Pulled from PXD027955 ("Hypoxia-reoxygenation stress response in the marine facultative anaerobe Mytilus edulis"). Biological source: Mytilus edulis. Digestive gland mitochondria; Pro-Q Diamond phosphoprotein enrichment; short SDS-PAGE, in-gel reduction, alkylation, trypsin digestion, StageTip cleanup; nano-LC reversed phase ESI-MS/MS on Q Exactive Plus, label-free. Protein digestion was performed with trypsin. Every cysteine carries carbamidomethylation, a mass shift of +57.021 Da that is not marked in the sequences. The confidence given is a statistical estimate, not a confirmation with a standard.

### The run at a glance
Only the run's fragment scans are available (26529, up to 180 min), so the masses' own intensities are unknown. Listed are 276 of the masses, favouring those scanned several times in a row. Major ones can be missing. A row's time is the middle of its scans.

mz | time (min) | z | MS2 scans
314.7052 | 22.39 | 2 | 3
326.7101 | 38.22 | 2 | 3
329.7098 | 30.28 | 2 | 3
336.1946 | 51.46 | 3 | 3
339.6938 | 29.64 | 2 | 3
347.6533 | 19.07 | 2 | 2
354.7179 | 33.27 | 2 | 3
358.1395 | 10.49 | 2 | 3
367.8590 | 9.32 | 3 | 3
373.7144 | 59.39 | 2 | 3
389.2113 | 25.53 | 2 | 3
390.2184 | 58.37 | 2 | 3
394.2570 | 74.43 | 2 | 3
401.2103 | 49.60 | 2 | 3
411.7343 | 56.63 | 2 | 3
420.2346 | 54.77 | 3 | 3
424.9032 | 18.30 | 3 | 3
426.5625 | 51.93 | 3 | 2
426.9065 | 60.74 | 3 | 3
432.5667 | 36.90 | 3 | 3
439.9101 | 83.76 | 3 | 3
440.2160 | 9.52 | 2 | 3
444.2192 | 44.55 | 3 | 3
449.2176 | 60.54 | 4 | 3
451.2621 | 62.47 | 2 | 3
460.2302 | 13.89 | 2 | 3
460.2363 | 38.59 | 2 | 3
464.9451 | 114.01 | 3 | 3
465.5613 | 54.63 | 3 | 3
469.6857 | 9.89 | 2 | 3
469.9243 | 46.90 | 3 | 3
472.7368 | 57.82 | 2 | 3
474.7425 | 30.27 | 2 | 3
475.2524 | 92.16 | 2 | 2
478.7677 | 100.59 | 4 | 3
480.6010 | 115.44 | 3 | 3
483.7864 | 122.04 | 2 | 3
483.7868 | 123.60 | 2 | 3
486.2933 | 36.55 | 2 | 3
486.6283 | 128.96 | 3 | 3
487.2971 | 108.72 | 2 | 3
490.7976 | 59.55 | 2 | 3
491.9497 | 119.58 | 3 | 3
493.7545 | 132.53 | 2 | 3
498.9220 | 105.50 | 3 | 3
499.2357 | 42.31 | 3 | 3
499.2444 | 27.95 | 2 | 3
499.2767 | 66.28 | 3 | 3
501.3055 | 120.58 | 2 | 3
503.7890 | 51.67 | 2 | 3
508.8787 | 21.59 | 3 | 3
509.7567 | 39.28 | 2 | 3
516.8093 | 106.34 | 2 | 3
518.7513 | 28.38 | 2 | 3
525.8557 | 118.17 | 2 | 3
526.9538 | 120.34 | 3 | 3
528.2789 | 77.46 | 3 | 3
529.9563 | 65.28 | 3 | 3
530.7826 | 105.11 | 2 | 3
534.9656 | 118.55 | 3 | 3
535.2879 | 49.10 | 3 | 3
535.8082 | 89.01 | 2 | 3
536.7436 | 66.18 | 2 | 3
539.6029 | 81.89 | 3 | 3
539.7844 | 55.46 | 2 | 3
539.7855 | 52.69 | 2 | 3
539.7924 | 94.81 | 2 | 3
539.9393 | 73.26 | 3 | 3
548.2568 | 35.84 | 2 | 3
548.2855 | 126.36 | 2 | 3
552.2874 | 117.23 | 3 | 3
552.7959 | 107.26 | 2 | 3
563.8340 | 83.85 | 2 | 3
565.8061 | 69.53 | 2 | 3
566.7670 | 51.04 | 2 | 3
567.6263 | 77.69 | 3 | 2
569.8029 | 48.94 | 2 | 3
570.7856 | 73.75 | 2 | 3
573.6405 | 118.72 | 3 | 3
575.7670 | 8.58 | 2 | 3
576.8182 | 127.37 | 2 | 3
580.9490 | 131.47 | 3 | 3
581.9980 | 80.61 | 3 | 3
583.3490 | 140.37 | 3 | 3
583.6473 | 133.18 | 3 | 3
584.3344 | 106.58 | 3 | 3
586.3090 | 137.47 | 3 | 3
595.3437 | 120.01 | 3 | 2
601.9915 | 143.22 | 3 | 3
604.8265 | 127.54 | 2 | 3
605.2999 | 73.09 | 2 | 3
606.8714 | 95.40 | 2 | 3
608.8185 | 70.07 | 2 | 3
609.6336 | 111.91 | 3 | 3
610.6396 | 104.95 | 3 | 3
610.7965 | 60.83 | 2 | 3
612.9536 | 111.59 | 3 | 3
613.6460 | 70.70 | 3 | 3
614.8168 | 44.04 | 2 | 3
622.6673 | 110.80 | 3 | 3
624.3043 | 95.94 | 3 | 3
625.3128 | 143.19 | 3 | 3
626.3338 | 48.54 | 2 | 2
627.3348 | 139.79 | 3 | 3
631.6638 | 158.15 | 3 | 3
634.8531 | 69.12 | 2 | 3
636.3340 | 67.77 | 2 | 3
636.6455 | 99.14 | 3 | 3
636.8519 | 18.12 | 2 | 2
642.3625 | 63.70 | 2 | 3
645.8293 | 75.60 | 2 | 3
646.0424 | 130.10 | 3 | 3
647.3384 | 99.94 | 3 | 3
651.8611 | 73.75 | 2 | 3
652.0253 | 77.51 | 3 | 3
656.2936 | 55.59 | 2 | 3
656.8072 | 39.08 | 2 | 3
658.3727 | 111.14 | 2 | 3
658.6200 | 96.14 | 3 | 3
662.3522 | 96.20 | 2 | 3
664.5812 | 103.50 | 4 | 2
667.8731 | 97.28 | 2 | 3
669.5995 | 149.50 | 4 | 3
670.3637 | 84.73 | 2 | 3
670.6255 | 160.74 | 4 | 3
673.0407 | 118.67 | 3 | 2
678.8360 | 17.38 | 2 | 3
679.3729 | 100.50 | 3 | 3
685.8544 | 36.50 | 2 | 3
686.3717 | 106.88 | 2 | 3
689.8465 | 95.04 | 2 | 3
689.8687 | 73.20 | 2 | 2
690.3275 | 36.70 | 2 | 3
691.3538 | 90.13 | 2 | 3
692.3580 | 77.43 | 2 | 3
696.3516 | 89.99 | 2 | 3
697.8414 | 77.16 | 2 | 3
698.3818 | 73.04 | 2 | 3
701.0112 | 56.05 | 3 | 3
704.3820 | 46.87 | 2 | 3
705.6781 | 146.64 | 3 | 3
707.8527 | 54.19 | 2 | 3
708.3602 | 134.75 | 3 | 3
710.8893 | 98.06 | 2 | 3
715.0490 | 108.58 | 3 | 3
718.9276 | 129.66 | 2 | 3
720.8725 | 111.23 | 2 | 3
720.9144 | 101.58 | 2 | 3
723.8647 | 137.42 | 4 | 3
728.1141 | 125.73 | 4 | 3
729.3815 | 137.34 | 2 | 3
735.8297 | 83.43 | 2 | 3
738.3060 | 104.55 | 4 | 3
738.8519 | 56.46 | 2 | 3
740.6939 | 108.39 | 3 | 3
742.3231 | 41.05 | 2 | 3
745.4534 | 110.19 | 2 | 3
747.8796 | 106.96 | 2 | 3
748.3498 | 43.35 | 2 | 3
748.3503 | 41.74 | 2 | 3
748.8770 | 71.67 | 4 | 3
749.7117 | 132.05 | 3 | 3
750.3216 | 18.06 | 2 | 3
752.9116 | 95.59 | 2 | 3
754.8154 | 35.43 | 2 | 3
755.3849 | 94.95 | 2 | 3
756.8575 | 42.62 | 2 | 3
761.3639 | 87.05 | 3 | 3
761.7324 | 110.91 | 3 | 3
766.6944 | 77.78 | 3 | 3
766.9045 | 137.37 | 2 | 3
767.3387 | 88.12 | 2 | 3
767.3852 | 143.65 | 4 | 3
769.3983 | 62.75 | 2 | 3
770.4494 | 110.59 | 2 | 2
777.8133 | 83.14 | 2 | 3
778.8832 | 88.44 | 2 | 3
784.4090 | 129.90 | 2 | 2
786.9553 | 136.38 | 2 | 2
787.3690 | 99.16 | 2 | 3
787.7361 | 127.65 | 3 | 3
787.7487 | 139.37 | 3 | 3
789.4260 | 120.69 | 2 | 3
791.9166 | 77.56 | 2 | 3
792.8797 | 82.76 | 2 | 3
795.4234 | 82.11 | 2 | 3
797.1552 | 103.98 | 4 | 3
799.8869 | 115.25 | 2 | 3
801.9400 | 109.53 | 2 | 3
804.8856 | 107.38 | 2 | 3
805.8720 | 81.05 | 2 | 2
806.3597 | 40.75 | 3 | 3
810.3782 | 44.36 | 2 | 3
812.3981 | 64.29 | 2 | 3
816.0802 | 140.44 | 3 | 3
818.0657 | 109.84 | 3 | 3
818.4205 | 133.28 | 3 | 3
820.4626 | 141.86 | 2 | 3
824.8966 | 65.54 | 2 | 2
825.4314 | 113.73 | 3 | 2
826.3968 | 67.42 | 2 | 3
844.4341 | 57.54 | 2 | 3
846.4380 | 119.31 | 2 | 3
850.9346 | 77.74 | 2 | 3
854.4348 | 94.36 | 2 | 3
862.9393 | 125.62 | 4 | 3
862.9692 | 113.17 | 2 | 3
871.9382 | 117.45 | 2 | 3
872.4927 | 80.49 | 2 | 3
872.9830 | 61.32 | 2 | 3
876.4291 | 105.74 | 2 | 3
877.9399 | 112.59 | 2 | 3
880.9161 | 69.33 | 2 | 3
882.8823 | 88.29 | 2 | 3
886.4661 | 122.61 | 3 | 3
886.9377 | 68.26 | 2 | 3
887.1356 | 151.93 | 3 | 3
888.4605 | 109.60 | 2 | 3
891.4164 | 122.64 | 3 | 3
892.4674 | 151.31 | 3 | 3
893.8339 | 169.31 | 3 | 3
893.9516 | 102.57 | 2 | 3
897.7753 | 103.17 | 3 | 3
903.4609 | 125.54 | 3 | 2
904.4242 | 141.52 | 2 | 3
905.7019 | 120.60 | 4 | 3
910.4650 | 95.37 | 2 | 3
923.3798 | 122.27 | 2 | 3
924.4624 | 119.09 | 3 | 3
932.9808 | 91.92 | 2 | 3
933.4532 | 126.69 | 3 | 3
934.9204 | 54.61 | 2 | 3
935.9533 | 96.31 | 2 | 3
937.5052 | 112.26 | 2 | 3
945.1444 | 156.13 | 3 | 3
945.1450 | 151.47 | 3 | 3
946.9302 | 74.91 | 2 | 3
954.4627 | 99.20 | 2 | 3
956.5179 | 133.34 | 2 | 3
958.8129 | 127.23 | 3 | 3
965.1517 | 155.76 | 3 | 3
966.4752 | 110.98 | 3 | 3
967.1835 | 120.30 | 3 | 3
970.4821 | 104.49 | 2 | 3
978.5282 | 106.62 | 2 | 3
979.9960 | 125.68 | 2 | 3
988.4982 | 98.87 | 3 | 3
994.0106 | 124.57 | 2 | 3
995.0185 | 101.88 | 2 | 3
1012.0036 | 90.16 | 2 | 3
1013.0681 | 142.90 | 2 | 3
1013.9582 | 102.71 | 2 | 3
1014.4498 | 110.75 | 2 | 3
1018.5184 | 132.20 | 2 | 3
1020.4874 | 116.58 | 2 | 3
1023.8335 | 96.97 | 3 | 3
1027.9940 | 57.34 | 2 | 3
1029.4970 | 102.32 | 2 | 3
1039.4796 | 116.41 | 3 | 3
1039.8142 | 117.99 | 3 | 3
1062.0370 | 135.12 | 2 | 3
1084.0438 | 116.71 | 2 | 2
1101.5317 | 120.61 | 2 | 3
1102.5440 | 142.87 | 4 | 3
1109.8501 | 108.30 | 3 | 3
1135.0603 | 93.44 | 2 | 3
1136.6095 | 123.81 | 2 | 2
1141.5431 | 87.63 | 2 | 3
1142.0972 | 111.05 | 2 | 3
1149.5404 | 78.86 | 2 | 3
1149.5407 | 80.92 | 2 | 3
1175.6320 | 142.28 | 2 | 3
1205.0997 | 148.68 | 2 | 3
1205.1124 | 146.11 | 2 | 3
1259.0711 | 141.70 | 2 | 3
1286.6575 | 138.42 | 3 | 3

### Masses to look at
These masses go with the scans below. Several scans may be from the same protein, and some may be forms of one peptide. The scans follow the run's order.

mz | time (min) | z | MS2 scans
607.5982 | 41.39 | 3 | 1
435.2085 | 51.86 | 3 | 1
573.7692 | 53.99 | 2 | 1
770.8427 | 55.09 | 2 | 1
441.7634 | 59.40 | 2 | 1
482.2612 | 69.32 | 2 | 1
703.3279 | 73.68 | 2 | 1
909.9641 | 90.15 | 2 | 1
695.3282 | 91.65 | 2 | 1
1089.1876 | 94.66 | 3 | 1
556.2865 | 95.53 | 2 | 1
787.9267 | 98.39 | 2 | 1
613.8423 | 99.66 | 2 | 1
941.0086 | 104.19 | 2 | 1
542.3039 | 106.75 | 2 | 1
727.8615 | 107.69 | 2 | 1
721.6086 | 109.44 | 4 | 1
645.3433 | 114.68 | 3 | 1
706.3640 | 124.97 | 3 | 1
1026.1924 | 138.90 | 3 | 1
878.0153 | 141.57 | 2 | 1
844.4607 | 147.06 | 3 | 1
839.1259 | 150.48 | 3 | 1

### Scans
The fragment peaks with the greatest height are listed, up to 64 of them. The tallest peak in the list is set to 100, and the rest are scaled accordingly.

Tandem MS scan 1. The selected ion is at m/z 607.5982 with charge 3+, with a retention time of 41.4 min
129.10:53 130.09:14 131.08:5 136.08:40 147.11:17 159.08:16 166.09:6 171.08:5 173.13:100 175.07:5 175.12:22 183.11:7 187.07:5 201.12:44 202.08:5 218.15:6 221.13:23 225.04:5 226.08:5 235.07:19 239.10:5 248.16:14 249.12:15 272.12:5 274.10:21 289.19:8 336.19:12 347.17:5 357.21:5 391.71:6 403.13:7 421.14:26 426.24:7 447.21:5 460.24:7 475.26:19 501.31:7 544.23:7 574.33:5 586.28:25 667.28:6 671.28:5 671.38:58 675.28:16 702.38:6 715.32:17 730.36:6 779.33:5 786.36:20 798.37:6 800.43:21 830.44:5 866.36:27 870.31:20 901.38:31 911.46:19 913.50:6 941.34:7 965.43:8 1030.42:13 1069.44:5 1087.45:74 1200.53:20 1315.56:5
Top candidate: TVM[Oxidation]SADIGEDAECHAAK
Est. probability: 99%
Runners-up: none in contention
Source protein: IPO7 (MEDL_3039, A0A8S3PUA7)
Matched peaks: a2 (173.13), y10 (1087.45), y1-H2O (129.10), b2 (201.12), y8 (901.38), int M[Oxidation]SAD (421.14), y5 (586.28), int SAD (274.10), y7 (786.36), y11 (1200.53), int M[Oxidation]S (235.07), y1 (147.11), y6 (715.32), int SA (159.08), y1-NH3 (130.09), y9 (1030.42), y3 (289.19), b2-H2O (183.11), y10(2+) (544.23), y4 (426.24), y2 (218.15), y12 (1315.56), int AD (187.07), int SA-CO (131.08), y10-H2O (1069.44)

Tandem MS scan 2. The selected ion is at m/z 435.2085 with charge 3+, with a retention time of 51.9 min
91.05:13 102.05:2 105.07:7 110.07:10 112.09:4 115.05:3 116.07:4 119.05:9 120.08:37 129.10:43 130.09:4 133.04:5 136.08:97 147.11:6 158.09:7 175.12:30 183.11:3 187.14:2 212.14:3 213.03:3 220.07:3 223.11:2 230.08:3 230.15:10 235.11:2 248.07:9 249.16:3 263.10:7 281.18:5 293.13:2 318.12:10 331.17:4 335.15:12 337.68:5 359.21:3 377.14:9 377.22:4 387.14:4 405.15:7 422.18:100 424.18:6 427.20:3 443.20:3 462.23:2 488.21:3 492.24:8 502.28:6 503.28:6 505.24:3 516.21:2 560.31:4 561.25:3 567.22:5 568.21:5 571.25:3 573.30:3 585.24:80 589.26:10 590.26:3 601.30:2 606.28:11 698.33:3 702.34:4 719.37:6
Top candidate: TKFDNLYSCR
Est. probability: 98%
Runners-up: none in contention
Source protein: Adenosylhomocysteinase (MEDL_33591, A0A8S3SIQ8)
Matched peaks: y3 (422.18), imm Y (136.08), y4 (585.24), imm F (120.08), y1 (175.12), y2 (335.15), b5 (606.28), y2-NH3 (318.12), b2 (230.15), b5-NH3 (589.26), int FDN (377.14), int SC (248.07), b4 (492.24), y1-NH3 (158.09), y3-NH3 (405.15), int FD (263.10), b6 (719.37), imm C(cam) (133.04), imm R-NH3 (112.09), b3 (377.22), b6-NH3 (702.34), int DN (230.08), b2-H2O (212.14), y5 (698.33), int KFDN (505.24), int SC-CO (220.07), int FD-CO (235.11), y4(2+) (293.13)

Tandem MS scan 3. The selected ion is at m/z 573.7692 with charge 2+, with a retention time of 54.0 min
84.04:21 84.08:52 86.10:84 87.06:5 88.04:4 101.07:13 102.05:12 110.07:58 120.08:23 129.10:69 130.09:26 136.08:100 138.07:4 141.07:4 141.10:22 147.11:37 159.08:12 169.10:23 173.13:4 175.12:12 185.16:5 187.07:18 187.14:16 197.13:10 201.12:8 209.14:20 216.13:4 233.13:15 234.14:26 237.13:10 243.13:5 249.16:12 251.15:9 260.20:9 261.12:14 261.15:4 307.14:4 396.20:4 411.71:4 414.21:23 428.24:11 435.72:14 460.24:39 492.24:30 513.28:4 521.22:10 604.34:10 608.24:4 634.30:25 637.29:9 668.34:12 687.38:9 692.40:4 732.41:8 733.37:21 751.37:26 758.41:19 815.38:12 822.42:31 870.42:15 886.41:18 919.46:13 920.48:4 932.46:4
Top candidate: YPAM[Oxidation]FNM[Oxidation]IK
Est. probability: 99%
Runners-up: none in contention
Source protein: Adenosylhomocysteinase (MEDL_33591, A0A8S3SIQ8)
Matched peaks: imm Y (136.08), imm L/I (86.10), y1-H2O (129.10), imm K-NH3 (84.08), y8-CH4SO(2+) (460.24), y1 (147.11), y7-CH4SO (822.42), y8(2+) (492.24), y1-NH3 (130.09), y6-CH4SO (751.37), imm F (120.08), y7 (886.41), a2 (233.13), b2 (261.12), y5 (668.34), y6 (815.38), y2 (260.20), imm N (87.06)

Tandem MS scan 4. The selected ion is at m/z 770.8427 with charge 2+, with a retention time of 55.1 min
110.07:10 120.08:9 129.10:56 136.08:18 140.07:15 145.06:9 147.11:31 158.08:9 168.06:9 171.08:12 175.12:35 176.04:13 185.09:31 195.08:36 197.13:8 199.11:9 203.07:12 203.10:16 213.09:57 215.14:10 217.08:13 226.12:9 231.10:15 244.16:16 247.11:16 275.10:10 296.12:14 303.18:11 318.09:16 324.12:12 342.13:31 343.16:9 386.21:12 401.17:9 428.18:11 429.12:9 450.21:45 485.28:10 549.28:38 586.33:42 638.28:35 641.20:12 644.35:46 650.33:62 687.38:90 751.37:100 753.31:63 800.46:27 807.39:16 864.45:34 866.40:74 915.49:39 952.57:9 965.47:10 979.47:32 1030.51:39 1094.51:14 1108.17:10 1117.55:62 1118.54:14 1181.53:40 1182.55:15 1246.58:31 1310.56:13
Top candidate: ETESDDLTTVM[Oxidation]QR
Est. probability: 99%
Runners-up: none in contention
Source protein: IPO7 (MEDL_3039, A0A8S3PUA7)
Matched peaks: y6 (751.37), y6-CH4SO (687.38), y5 (650.33), b2-H2O (213.09), y3 (450.21), y5-CH4SO (586.33), y10 (1181.53), y9-CH4SO (1030.51), y8-CH4SO (915.49), y4 (549.28), y1 (175.12), y7 (864.45), y8 (979.47), y11-CH4SO (1246.58), b3-H2O (342.13), y7-CH4SO (800.46), a2 (203.10), int SDD (318.09), b2 (231.10), y9 (1094.51), y11 (1310.56), y3-CH4SO (386.21), y2 (303.18)

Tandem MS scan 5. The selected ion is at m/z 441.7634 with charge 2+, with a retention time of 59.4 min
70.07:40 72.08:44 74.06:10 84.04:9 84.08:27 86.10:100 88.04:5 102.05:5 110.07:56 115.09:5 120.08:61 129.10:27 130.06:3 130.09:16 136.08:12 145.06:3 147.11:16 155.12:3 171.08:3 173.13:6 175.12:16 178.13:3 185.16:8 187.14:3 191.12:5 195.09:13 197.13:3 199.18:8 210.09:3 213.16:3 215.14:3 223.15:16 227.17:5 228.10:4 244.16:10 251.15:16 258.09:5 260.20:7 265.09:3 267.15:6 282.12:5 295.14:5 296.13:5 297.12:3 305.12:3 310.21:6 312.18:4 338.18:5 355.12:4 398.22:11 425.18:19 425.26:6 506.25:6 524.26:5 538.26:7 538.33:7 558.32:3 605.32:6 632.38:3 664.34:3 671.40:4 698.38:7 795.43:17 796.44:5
Top candidate: HLWSVLK
Est. probability: 95%
Runners-up: none in contention
Source protein: ABCA5 (MEDL_57467, A0A8S3UP62)
Matched peaks: imm L/I (86.10), imm H (110.07), imm V (72.08), y1-H2O (129.10), imm K-NH3 (84.08), a2 (223.15), y1-NH3 (130.09), b2 (251.15), y1 (147.11), y2 (260.20), b4-H2O (506.25), b5-H2O (605.32), b4 (524.26), y4-NH3(2+) (215.14), y5 (632.38)

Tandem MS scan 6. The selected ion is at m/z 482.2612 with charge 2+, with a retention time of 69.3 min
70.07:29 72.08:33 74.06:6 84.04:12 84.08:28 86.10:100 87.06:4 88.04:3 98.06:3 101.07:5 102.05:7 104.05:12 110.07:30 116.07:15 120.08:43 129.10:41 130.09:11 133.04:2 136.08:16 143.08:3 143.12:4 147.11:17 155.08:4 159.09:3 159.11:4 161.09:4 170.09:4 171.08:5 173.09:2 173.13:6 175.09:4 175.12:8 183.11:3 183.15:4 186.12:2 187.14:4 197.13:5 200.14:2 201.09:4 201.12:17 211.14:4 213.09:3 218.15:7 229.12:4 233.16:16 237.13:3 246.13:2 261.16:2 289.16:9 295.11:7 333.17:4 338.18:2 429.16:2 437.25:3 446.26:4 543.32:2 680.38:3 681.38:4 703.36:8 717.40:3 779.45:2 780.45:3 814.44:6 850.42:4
Top candidate: LFEQIDAK
Est. probability: 85%
Runners-up: other (prob. 15%)
Source protein: CNDP2 (MEDL_25070, A0A8S3RNF2)
Matched peaks: imm L/I (86.10), imm F (120.08), y1-H2O (129.10), imm K-NH3 (84.08), y1 (147.11), y2-NH3 (201.12), a2 (233.16), imm E-H2O (84.04), y1-NH3 (130.09), y6 (703.36), imm E (102.05), y2 (218.15), imm Q (101.07), y3 (333.17), y7 (850.42), y4 (446.26), imm D (88.04), y2-H2O (200.14), b2 (261.16)

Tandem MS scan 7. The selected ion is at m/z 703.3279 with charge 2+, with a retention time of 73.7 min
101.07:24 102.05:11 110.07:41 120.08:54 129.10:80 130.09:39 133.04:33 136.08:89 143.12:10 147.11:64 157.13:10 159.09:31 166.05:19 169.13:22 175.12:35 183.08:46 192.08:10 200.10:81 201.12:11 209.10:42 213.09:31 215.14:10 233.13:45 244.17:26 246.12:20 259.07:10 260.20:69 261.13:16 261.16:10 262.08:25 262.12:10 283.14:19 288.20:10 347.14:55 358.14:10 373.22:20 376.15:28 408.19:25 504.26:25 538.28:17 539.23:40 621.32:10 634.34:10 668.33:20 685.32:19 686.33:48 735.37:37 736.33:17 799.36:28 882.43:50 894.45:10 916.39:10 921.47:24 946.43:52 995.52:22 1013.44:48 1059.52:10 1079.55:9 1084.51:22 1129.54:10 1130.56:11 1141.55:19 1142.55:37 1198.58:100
Top candidate: AQM[Oxidation]IFNM[Oxidation]YDIK
Est. probability: 99%
Runners-up: none in contention
Source protein: NAD(P)H oxidase (H2O2-forming) (MEDL_7909, A0A8S3QDP3)
Matched peaks: imm Y (136.08), b2 (200.10), y1-H2O (129.10), y2 (260.20), y1 (147.11), b3 (347.14), imm F (120.08), y7 (946.43), y7-CH4SO (882.43), b2-NH3 (183.08), y1-NH3 (130.09), y6-CH4SO (735.37), y9-CH4SO (1142.55), y6 (799.36), imm Q (101.07), y8-CH4SO (995.52), b3-CH4SO (283.14), y5 (685.32), y4 (538.28), y8 (1059.52)

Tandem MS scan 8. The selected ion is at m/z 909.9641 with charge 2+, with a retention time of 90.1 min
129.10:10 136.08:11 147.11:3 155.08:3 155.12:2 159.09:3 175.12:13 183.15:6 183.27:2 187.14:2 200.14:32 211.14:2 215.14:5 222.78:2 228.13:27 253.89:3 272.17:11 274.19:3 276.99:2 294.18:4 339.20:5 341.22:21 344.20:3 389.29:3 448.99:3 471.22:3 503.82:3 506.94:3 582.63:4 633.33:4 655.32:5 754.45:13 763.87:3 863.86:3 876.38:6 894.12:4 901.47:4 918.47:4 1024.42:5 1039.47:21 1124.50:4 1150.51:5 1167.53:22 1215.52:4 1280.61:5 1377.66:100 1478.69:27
Top candidate: NLLTPIQYNETEEVR
Est. probability: 99%
Runners-up: none in contention
Source protein: NFKBIA (MEDL_48161, A0A8S3TPI3)
Matched peaks: y11 (1377.66), a2 (200.14), b2 (228.13), y12 (1478.69), y9 (1167.53), b3 (341.22), y8 (1039.47), y1 (175.12), imm Y (136.08), int PI-CO (183.15), y10 (1280.61), int PIQ (339.20), y9-NH3 (1150.51), int LT (215.14), y5 (633.33), y2 (274.19), int PI (211.14), int LT-CO (187.14)

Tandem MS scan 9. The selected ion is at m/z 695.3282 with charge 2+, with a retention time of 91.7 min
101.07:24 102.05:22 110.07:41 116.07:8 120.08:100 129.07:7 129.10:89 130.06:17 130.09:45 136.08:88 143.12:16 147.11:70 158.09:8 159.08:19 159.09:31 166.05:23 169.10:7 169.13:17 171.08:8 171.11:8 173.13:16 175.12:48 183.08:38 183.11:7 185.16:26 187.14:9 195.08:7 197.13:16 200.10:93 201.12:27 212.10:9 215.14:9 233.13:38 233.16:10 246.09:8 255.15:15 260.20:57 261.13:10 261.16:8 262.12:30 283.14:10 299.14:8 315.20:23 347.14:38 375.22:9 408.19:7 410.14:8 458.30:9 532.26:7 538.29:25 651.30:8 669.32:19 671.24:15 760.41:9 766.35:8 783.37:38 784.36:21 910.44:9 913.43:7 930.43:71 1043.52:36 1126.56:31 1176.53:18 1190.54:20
Compared with scan 7, this peptide measures about 16.00 Da lighter. Recurring here: that scan's b2, b3, y1, y2 and y4. Moved by the same mass: that scan's y5 to 669.32, y6 to 783.37, y7 to 930.43, y8 to 1043.52.
Top candidate: AQM[Oxidation]IFNMYDIK
Est. probability: 99%
Runners-up: none in contention
Source protein: NAD(P)H oxidase (H2O2-forming) (MEDL_7909, A0A8S3QDP3)
Matched peaks: imm F (120.08), b2 (200.10), y1-H2O (129.10), imm Y (136.08), y7 (930.43), y1 (147.11), y2 (260.20), y1-NH3 (130.09), b3 (347.14), y6 (783.37), b2-NH3 (183.08), int M[Oxidation]I-CO (233.13), y8 (1043.52), y9-CH4SO (1126.56), int FN (262.12), y4 (538.29), imm Q (101.07), y9 (1190.54), y5 (669.32), int M[Oxidation]I (261.13), b3-CH4SO (283.14), int IF-CO (233.16), y3 (375.22), int NM (246.09), y6-NH3 (766.35), int IF (261.16), int MYD (410.14), y10-NH3(2+) (651.30), int M[Oxidation]IF (408.19)

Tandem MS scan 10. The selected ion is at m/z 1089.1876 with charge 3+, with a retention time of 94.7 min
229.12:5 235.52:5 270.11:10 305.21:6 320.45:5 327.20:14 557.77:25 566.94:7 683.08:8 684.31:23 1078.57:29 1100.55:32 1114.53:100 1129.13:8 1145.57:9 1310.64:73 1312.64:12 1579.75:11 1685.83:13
Top candidate: NVLTQSWQEKEVENPGDPVPFSVHEQDR via the M+1 peak
Est. probability: 45%
Runners-up: NVLTQSWQEKEVEN[Deamidated]PGDPVPFSVHEQDR (prob. 10%); other (prob. 45%)
Source protein: IPO7 (MEDL_3039, A0A8S3PUA7), if the peptide is right
Matched peaks under the best match: y9 (1114.53), y11 (1310.64), y9(2+) (557.77), y5 (684.31), b3 (327.20), b14 (1685.83), y14 (1579.75), int PGD (270.11), int EV (229.12)

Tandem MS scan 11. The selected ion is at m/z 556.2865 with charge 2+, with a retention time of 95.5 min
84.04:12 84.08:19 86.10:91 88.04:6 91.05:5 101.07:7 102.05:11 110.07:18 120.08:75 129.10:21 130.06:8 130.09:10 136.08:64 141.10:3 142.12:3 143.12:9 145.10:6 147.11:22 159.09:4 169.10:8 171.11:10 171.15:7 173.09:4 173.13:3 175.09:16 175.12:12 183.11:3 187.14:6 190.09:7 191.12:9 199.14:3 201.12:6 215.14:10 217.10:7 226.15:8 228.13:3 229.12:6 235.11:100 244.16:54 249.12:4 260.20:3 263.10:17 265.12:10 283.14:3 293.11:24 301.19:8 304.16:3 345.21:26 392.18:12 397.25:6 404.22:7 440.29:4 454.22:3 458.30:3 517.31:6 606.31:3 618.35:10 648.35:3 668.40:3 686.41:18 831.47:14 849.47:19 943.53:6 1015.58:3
Top candidate: DFYEVITPK
Est. probability: 99%
Runners-up: none in contention
Source protein: Uncharacterized protein (MEDL_61505, A0A8S3V6S1)
Matched peaks: a2 (235.11), imm L/I (86.10), imm F (120.08), imm Y (136.08), y2 (244.16), y3 (345.21), int YE (293.11), y1 (147.11), y1-H2O (129.10), y7 (849.47), imm K-NH3 (84.08), y6 (686.41), b2 (263.10), int YEV (392.18), imm E-H2O (84.04), imm E (102.05), int IT (215.14), y1-NH3 (130.09), int YE-CO (265.12), y2-H2O (226.15), int EV-CO (201.12), int IT-CO (187.14), a1 (88.04), int EV (229.12), y4-H2O (440.29), y4 (458.30), y6-H2O (668.40)

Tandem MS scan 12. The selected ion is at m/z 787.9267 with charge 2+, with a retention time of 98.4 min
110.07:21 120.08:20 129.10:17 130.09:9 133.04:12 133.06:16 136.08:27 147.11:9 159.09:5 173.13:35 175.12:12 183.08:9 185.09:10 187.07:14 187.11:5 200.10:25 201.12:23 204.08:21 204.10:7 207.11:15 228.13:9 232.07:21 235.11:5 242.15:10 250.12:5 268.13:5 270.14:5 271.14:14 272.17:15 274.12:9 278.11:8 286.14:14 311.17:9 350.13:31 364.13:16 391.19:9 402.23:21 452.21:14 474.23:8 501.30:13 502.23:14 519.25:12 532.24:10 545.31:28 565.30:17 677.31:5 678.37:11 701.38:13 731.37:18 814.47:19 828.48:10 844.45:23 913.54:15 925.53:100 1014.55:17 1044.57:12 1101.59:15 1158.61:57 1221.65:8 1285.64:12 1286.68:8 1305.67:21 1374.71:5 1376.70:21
Top candidate: TTTLNMVIAEVGPTK
Est. probability: 99%
Runners-up: none in contention
Source protein: ABCA5 (MEDL_57467, A0A8S3UP62)
Matched peaks: y11 (1158.61), y4 (402.23), y8 (814.47), y1-H2O (129.10), y9 (913.54), b3-H2O (286.14), y5 (501.30), y7 (701.38), y10 (1044.57), y13-NH3(2+) (678.37), b2-H2O (185.09), y1 (147.11), y1-NH3 (130.09)
Looks chimeric with: AQAFGSGLIADGLEAR/2 at m/z 788.41, with y1 (175.12), b2 (200.10), b3 (271.14), y5 (545.31), y7 (731.37), y8 (844.45), y10 (1014.55), y13 (1305.67)

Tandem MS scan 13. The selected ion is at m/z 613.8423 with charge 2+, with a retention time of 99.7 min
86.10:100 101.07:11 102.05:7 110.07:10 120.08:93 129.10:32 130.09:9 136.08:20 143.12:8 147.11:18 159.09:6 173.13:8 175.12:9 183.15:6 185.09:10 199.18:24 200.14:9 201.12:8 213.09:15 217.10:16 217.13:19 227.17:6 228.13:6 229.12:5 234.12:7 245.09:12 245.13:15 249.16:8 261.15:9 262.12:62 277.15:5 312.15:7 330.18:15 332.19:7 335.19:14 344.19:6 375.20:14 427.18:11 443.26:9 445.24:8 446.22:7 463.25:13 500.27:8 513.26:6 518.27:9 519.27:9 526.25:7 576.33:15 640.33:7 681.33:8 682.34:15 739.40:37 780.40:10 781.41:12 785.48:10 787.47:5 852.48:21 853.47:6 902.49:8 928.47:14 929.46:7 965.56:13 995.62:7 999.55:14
Top candidate: FNLLYLQTSK
Est. probability: 99%
Runners-up: none in contention
Source protein: Uncharacterized protein (MEDL_61505, A0A8S3V6S1)
Matched peaks: imm L/I (86.10), imm F (120.08), b2 (262.12), y6 (739.40), y1-H2O (129.10), int LL-CO (199.18), y7 (852.48), imm Y (136.08), y1 (147.11), y5 (576.33), b3 (375.20), y3 (335.19), y4 (463.25), y8 (965.56), b2-NH3 (245.09), imm Q (101.07), y1-NH3 (130.09), int NL-CO (200.14), int LY-CO (249.16), y4-H2O (445.24), y4-NH3 (446.22), a2 (234.12), int LL (227.17), int NL (228.13), int LY (277.15)

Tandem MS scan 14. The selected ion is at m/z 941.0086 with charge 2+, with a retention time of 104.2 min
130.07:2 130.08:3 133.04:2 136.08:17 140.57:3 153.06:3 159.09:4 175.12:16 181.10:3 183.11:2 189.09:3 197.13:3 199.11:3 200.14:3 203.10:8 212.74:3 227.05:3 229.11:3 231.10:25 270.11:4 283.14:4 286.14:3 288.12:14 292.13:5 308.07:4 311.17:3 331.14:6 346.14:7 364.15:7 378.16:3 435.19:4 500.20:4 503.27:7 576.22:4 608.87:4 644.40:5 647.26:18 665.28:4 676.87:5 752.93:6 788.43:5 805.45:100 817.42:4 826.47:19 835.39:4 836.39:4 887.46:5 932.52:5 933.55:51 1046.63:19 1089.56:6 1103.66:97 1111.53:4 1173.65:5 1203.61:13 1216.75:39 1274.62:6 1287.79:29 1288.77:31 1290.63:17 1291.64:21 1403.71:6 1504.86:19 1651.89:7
Top candidate: TEFSEALGLKPTSVFVR
Est. probability: 99%
Runners-up: none in contention
Source protein: NAD(P)H oxidase (H2O2-forming) (MEDL_7909, A0A8S3QDP3)
Matched peaks: y7 (805.45), y10 (1103.66), y8 (933.55), y11 (1216.75), y12 (1287.79), b2 (231.10), y9 (1046.63), b6-H2O (647.26), y1 (175.12), int SEA (288.12), a2 (203.10), int EFS (364.15), int EFS-H2O (346.14), y7-NH3 (788.43), y12(2+) (644.40), b6 (665.28), y11(2+) (608.87), b8 (835.39), b5-H2O (576.22), int SEA-H2O (270.11), b3 (378.16), int TS (189.09)

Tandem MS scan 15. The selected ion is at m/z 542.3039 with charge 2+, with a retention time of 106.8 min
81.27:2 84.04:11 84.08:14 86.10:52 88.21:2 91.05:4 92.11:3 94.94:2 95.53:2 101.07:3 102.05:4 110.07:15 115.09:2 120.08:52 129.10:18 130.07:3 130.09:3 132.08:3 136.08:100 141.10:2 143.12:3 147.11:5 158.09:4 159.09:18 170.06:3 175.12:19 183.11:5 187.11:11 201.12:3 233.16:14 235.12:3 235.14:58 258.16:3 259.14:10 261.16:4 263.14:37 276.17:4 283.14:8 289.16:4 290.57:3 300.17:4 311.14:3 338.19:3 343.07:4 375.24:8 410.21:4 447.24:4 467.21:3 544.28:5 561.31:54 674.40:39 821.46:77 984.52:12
Top candidate: VYFIWVTR
Est. probability: 50%
Runners-up: VYFLWVTR (prob. 50%)
Source protein: NAD(P)H oxidase (H2O2-forming) (MEDL_7909, A0A8S3QDP3)
Matched peaks under the best match: imm Y (136.08), y6 (821.46), a2 (235.14), y4 (561.31), imm F (120.08), imm L/I (86.10), y5 (674.40), b2 (263.14), y1 (175.12), imm W (159.09), int FI-CO (233.16), y7 (984.52), y2-NH3 (259.14), int YF-CO (283.14), y3 (375.24), int VT-H2O (183.11), y4-NH3 (544.28), int FIW (447.24), b3 (410.21), int FI (261.16), y2 (276.17), y1-NH3 (158.09), int IW (300.17), int YF (311.14), int VT (201.12)

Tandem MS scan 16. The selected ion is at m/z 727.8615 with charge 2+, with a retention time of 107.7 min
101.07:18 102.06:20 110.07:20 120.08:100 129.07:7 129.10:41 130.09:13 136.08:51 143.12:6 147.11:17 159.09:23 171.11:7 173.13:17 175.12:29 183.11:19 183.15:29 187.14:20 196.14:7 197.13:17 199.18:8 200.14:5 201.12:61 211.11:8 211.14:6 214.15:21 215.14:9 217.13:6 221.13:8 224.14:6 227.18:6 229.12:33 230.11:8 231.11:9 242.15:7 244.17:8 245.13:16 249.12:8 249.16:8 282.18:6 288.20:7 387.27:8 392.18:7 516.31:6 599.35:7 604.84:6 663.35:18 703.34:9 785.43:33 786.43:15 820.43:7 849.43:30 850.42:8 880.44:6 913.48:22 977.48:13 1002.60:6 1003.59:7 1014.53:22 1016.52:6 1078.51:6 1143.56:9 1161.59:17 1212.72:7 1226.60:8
Top candidate: EVFTQWM[Oxidation]EVIR via the M+1 peak
Est. probability: 99%
Runners-up: none in contention
Source protein: IPO7 (MEDL_3039, A0A8S3PUA7)
Matched peaks: imm F (120.08), a2 (201.12), b2 (229.12), y6 (849.43), y1 (175.12), imm W (159.09), y8-CH4SO (1014.53), y7-CH4SO (913.48), a1 (102.06), imm Q (101.07), y5 (663.35), y7 (977.48), b2-H2O (211.11), y3 (387.27), y2 (288.20), y5-CH4SO (599.35), y8 (1078.51), y4 (516.31)

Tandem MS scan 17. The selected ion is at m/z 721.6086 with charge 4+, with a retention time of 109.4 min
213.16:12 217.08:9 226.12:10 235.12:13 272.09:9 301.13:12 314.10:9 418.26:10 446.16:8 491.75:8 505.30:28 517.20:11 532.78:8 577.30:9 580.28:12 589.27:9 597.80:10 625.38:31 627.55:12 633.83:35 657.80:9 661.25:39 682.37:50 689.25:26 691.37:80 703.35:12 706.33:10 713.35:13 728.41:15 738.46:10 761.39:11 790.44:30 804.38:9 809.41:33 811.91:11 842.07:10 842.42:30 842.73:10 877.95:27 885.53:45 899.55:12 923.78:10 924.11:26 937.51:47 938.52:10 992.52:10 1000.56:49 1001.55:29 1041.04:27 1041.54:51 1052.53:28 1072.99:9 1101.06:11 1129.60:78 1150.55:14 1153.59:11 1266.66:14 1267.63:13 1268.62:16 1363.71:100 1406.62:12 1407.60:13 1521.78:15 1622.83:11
Top candidate: LGDSEYHPFTLTSAPHEDFLSLHIR via the M+1 peak
Est. probability: 99%
Runners-up: none in contention
Source protein: NAD(P)H oxidase (H2O2-forming) (MEDL_7909, A0A8S3QDP3)
Matched peaks: y11 (1363.71), y9 (1129.60), y18(2+)+i (1041.54), y11(2+) (682.37), y8 (1000.56), y7 (885.53), y10(2+) (633.83), y5 (625.38), y18(2+) (1041.04), y24(3+)+i (924.11), y13 (1521.78), y10 (1266.66), y19-NH3(2+) (1101.06), y14(2+) (811.91), y14 (1622.83), int SEYH (517.20), y13(2+) (761.39), y24(3+) (923.78), y6 (738.46), y17(2+) (992.52), b19(2+) (1072.99)

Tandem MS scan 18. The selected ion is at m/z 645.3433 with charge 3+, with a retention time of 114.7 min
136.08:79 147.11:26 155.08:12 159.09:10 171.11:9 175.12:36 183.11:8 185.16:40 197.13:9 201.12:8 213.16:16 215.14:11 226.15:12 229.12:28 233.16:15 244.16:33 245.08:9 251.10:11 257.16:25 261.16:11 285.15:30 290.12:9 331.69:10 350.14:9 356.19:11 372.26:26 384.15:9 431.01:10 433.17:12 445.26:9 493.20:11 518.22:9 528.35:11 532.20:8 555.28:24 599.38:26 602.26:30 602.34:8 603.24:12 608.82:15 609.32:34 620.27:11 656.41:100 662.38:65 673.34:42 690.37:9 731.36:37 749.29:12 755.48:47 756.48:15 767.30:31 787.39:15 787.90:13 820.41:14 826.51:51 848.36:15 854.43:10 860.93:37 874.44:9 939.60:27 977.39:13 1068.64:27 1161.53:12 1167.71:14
Top candidate: IVFLDEPTAGIDPFSRR via the M+1 peak
Est. probability: 90%
Runners-up: none in contention
Source protein: ABCA5 (MEDL_57467, A0A8S3UP62)
Matched peaks: y5 (662.38), y12(2+) (673.34), a2 (185.16), y15(2+) (860.93), y1 (175.12), y11(2+)+i (609.32), b2 (213.16), y14(2+) (787.39), y11(2+) (608.82), y5(2+) (331.69)

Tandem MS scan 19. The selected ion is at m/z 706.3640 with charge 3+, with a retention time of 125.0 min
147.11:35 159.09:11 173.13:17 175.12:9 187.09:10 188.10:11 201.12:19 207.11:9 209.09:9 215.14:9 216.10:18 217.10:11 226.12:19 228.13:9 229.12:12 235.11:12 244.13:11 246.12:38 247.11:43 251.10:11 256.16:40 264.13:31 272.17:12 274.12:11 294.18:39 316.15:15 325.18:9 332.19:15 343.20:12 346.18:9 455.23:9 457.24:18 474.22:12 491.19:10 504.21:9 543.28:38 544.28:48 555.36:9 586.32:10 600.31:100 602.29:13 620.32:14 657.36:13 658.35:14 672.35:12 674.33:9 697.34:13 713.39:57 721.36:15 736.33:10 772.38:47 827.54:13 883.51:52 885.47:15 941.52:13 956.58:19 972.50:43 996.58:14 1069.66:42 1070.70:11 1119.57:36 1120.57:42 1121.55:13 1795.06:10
Top candidate: NTSFAVESGEVLGLLGPNGAGK
Est. probability: 90%
Runners-up: none in contention
Source protein: ABCA5 (MEDL_57467, A0A8S3UP62)
Matched peaks: y7 (600.31), y8 (713.39), y10 (883.51), y6 (543.28), y1 (147.11), b2 (216.10), int VES (316.15), y4 (332.19), y11 (996.58), b6-H2O (602.29), a2 (188.10), b5-NH3 (504.21)
Looks chimeric with: DKVLEILAQIAAK/2 at m/z 706.43, with b2 (244.13), b3 (343.20), y8 (827.54), y9 (956.58), y10 (1069.66)

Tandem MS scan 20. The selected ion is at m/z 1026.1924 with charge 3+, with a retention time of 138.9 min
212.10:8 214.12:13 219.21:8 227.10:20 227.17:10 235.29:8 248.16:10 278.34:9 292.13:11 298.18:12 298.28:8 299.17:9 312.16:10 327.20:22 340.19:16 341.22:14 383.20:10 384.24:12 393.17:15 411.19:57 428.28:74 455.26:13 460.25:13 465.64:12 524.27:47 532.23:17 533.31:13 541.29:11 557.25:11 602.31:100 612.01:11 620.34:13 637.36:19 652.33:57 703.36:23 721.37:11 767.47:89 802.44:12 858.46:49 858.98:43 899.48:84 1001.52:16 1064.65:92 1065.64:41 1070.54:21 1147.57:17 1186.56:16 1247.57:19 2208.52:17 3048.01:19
Top candidate: NVLQSIQTADPVWYQALM[Oxidation]TPVTPEQTK via the M+2 peak
Est. probability: 90%
Runners-up: none in contention
Source protein: IPO7 (MEDL_3039, A0A8S3PUA7)
Matched peaks: y5 (602.31), y8 (899.48), int PVTPEQ (652.33), b5-H2O (524.27), y6 (703.36), b3 (327.20), b10 (1070.54), b6-H2O (637.36), y10 (1147.57), int VLQ (341.22), b4 (455.26), b2 (214.12), int TPV (298.18), y13-H2O(2+) (721.37), int DPV (312.16), y2 (248.16)

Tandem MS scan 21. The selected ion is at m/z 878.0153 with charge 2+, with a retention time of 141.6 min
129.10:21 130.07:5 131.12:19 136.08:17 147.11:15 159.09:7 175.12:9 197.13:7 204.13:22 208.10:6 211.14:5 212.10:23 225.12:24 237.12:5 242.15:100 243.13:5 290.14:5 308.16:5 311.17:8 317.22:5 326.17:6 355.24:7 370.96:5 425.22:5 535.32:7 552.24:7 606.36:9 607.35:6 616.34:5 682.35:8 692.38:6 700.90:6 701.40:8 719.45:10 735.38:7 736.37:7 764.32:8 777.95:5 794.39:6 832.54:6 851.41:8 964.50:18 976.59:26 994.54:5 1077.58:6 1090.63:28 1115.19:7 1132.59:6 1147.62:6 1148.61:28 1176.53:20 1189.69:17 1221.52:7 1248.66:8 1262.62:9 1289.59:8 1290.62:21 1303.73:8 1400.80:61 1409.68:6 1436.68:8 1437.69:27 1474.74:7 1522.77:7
Top candidate: LQIPNVNGSLLAQFLK
Est. probability: 99%
Runners-up: none in contention
Source protein: IPO7 (MEDL_3039, A0A8S3PUA7)
Matched peaks: b2 (242.15), y13 (1400.80), y10 (1090.63), y9 (976.59), b2-NH3 (225.12), int PN (212.10), y1-H2O (129.10), y11 (1189.69), y1 (147.11), y6 (719.45), y5 (606.36), int PNV (311.17), y13(2+)+i (701.40), y12 (1303.73), b3 (355.24), y4 (535.32), y13(2+) (700.90), y7 (832.54), y13-NH3(2+) (692.38), int IP (211.14), int PNVN (425.22)

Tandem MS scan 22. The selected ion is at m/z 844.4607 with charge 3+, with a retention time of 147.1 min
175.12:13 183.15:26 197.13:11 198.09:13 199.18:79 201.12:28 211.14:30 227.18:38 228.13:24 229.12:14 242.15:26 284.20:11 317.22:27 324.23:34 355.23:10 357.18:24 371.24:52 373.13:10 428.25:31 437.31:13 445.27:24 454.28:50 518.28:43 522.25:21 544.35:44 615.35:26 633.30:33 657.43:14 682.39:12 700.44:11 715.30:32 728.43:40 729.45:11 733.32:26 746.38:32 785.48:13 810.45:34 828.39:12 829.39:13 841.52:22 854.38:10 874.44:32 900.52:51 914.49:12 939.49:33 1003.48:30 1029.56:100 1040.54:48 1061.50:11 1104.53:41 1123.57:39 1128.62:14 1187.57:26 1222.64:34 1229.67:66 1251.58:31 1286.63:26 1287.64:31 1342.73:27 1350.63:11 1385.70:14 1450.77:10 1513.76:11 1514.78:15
Top candidate: IIGFSPLLLQVVM[Oxidation]TEQLDM[Oxidation]PVR
Est. probability: 99%
Runners-up: none in contention
Source protein: IPO7 (MEDL_3039, A0A8S3PUA7)
Matched peaks: a2 (199.18), y3 (371.24), y4-CH4SO (454.28), y4 (518.28), y9 (1104.53), b7 (728.43), b2 (227.18), int PLL (324.23), y7-CH4SO (810.45), y5 (633.30), y6 (746.38), y7 (874.44), y10 (1251.58), y8 (1003.48), y10-CH4SO (1187.57), b6 (615.35), int QLD (357.18), b8 (841.52), y12-CH4SO (1385.70), y1 (175.12), int PLLL (437.31), y6-CH4SO (682.39), y13-CH4SO (1513.76), y11 (1350.63), b3 (284.20), int LLQ (355.23)

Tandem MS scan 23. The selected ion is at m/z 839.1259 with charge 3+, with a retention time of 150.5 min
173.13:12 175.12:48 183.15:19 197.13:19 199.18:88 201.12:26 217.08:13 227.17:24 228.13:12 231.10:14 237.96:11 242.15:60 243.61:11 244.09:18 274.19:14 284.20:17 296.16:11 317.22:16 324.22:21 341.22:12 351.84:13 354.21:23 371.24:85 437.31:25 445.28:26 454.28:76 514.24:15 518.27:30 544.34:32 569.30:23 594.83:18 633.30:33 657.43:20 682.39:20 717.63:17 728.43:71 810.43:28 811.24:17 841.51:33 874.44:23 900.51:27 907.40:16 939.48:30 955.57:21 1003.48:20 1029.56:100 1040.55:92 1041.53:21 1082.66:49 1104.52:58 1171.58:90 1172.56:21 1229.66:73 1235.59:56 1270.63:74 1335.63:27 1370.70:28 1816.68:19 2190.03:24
Against scan 22, the neutral mass is about 16.00 Da lighter. Shared peaks include scan 22's b8, y1, y3, y4, y5, y7, y8 and y9.
Top candidate: IIGFSPLLLQVVMTEQLDM[Oxidation]PVR
Est. probability: 99%
Runners-up: none in contention
Source protein: IPO7 (MEDL_3039, A0A8S3PUA7)
Matched peaks: y10-CH4SO (1171.58), a2 (199.18), y3 (371.24), y4-CH4SO (454.28), b7 (728.43), y9 (1104.52), b10 (1082.66), y1 (175.12), y5 (633.30), b8 (841.51), y4 (518.27), y8-CH4SO (939.48), int PLLL (437.31), b2 (227.17), y7 (874.44), y5-CH4SO (569.30), y3-NH3 (354.21), int PLL (324.22), y8 (1003.48), b3 (284.20), y2 (274.19), int LQV (341.22)

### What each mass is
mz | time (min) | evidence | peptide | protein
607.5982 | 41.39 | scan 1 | TVM[Oxidation]SADIGEDAECHAAK | IPO7 (A0A8S3PUA7)
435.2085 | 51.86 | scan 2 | TKFDNLYSCR | Adenosylhomocysteinase (A0A8S3SIQ8)
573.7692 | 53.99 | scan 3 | YPAM[Oxidation]FNM[Oxidation]IK | Adenosylhomocysteinase (A0A8S3SIQ8)
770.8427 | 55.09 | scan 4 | ETESDDLTTVM[Oxidation]QR | IPO7 (A0A8S3PUA7)
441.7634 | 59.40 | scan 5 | HLWSVLK | ABCA5 (A0A8S3UP62)
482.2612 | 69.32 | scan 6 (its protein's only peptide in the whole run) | LFEQIDAK | CNDP2 (A0A8S3RNF2) (rests on one peptide)
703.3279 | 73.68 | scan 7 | AQM[Oxidation]IFNM[Oxidation]YDIK | NAD(P)H oxidase (H2O2-forming) (A0A8S3QDP3)
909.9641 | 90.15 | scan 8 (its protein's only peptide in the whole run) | NLLTPIQYNETEEVR | NFKBIA (A0A8S3TPI3) (rests on one peptide)
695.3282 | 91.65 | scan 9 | AQM[Oxidation]IFNMYDIK | NAD(P)H oxidase (H2O2-forming) (A0A8S3QDP3)
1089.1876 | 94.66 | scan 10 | NVLTQSWQEKEVENPGDPVPFSVHEQDR via the M+1 peak (only a guess) | IPO7 (A0A8S3PUA7), if the peptide is right
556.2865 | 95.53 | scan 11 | DFYEVITPK | Uncharacterized protein (A0A8S3V6S1)
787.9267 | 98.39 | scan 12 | TTTLNMVIAEVGPTK | ABCA5 (A0A8S3UP62)
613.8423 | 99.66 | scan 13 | FNLLYLQTSK | Uncharacterized protein (A0A8S3V6S1)
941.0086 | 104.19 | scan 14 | TEFSEALGLKPTSVFVR | NAD(P)H oxidase (H2O2-forming) (A0A8S3QDP3)
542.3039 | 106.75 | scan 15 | VYFIWVTR (I or L uncertain) | NAD(P)H oxidase (H2O2-forming) (A0A8S3QDP3)
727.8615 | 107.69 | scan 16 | EVFTQWM[Oxidation]EVIR via the M+1 peak | IPO7 (A0A8S3PUA7)
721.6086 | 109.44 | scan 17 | LGDSEYHPFTLTSAPHEDFLSLHIR via the M+1 peak | NAD(P)H oxidase (H2O2-forming) (A0A8S3QDP3)
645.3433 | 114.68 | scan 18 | IVFLDEPTAGIDPFSRR via the M+1 peak | ABCA5 (A0A8S3UP62)
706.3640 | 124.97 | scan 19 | NTSFAVESGEVLGLLGPNGAGK | ABCA5 (A0A8S3UP62)
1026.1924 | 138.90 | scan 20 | NVLQSIQTADPVWYQALM[Oxidation]TPVTPEQTK via the M+2 peak | IPO7 (A0A8S3PUA7)
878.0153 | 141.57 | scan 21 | LQIPNVNGSLLAQFLK | IPO7 (A0A8S3PUA7)
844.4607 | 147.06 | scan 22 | IIGFSPLLLQVVM[Oxidation]TEQLDM[Oxidation]PVR | IPO7 (A0A8S3PUA7)
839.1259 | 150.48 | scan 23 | IIGFSPLLLQVVMTEQLDM[Oxidation]PVR | IPO7 (A0A8S3PUA7)

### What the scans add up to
- Scans 1, 4, 16, 20, 21, 22 and 23: 6 peptides of IPO7 (MEDL_3039, A0A8S3PUA7). These scans cover residues 32-53, 224-234, 553-565, 723-739, 802-817 and 967-993 of its 1035 residues. Scan 10 may belong here too.
- Scans 2 and 3: 2 peptides of Adenosylhomocysteinase (MEDL_33591, A0A8S3SIQ8). These scans cover residues 164-172 and 208-217 of its 453 residues.
- Scans 5, 12, 18 and 19: 4 peptides of ABCA5 (MEDL_57467, A0A8S3UP62). These scans cover residues 637-660 and 1319-1355 of its 1639 residues.
- Scans 7, 9, 14, 15 and 17: 4 peptides of NAD(P)H oxidase (H2O2-forming) (MEDL_7909, A0A8S3QDP3). These scans cover residues 858-874, 909-919, 1332-1356 and 1436-1443 of its 1571 residues.
- Scans 11 and 13: 2 peptides of Uncharacterized protein (MEDL_61505, A0A8S3V6S1). These scans cover residues 97-105 and 246-255 of its 304 residues.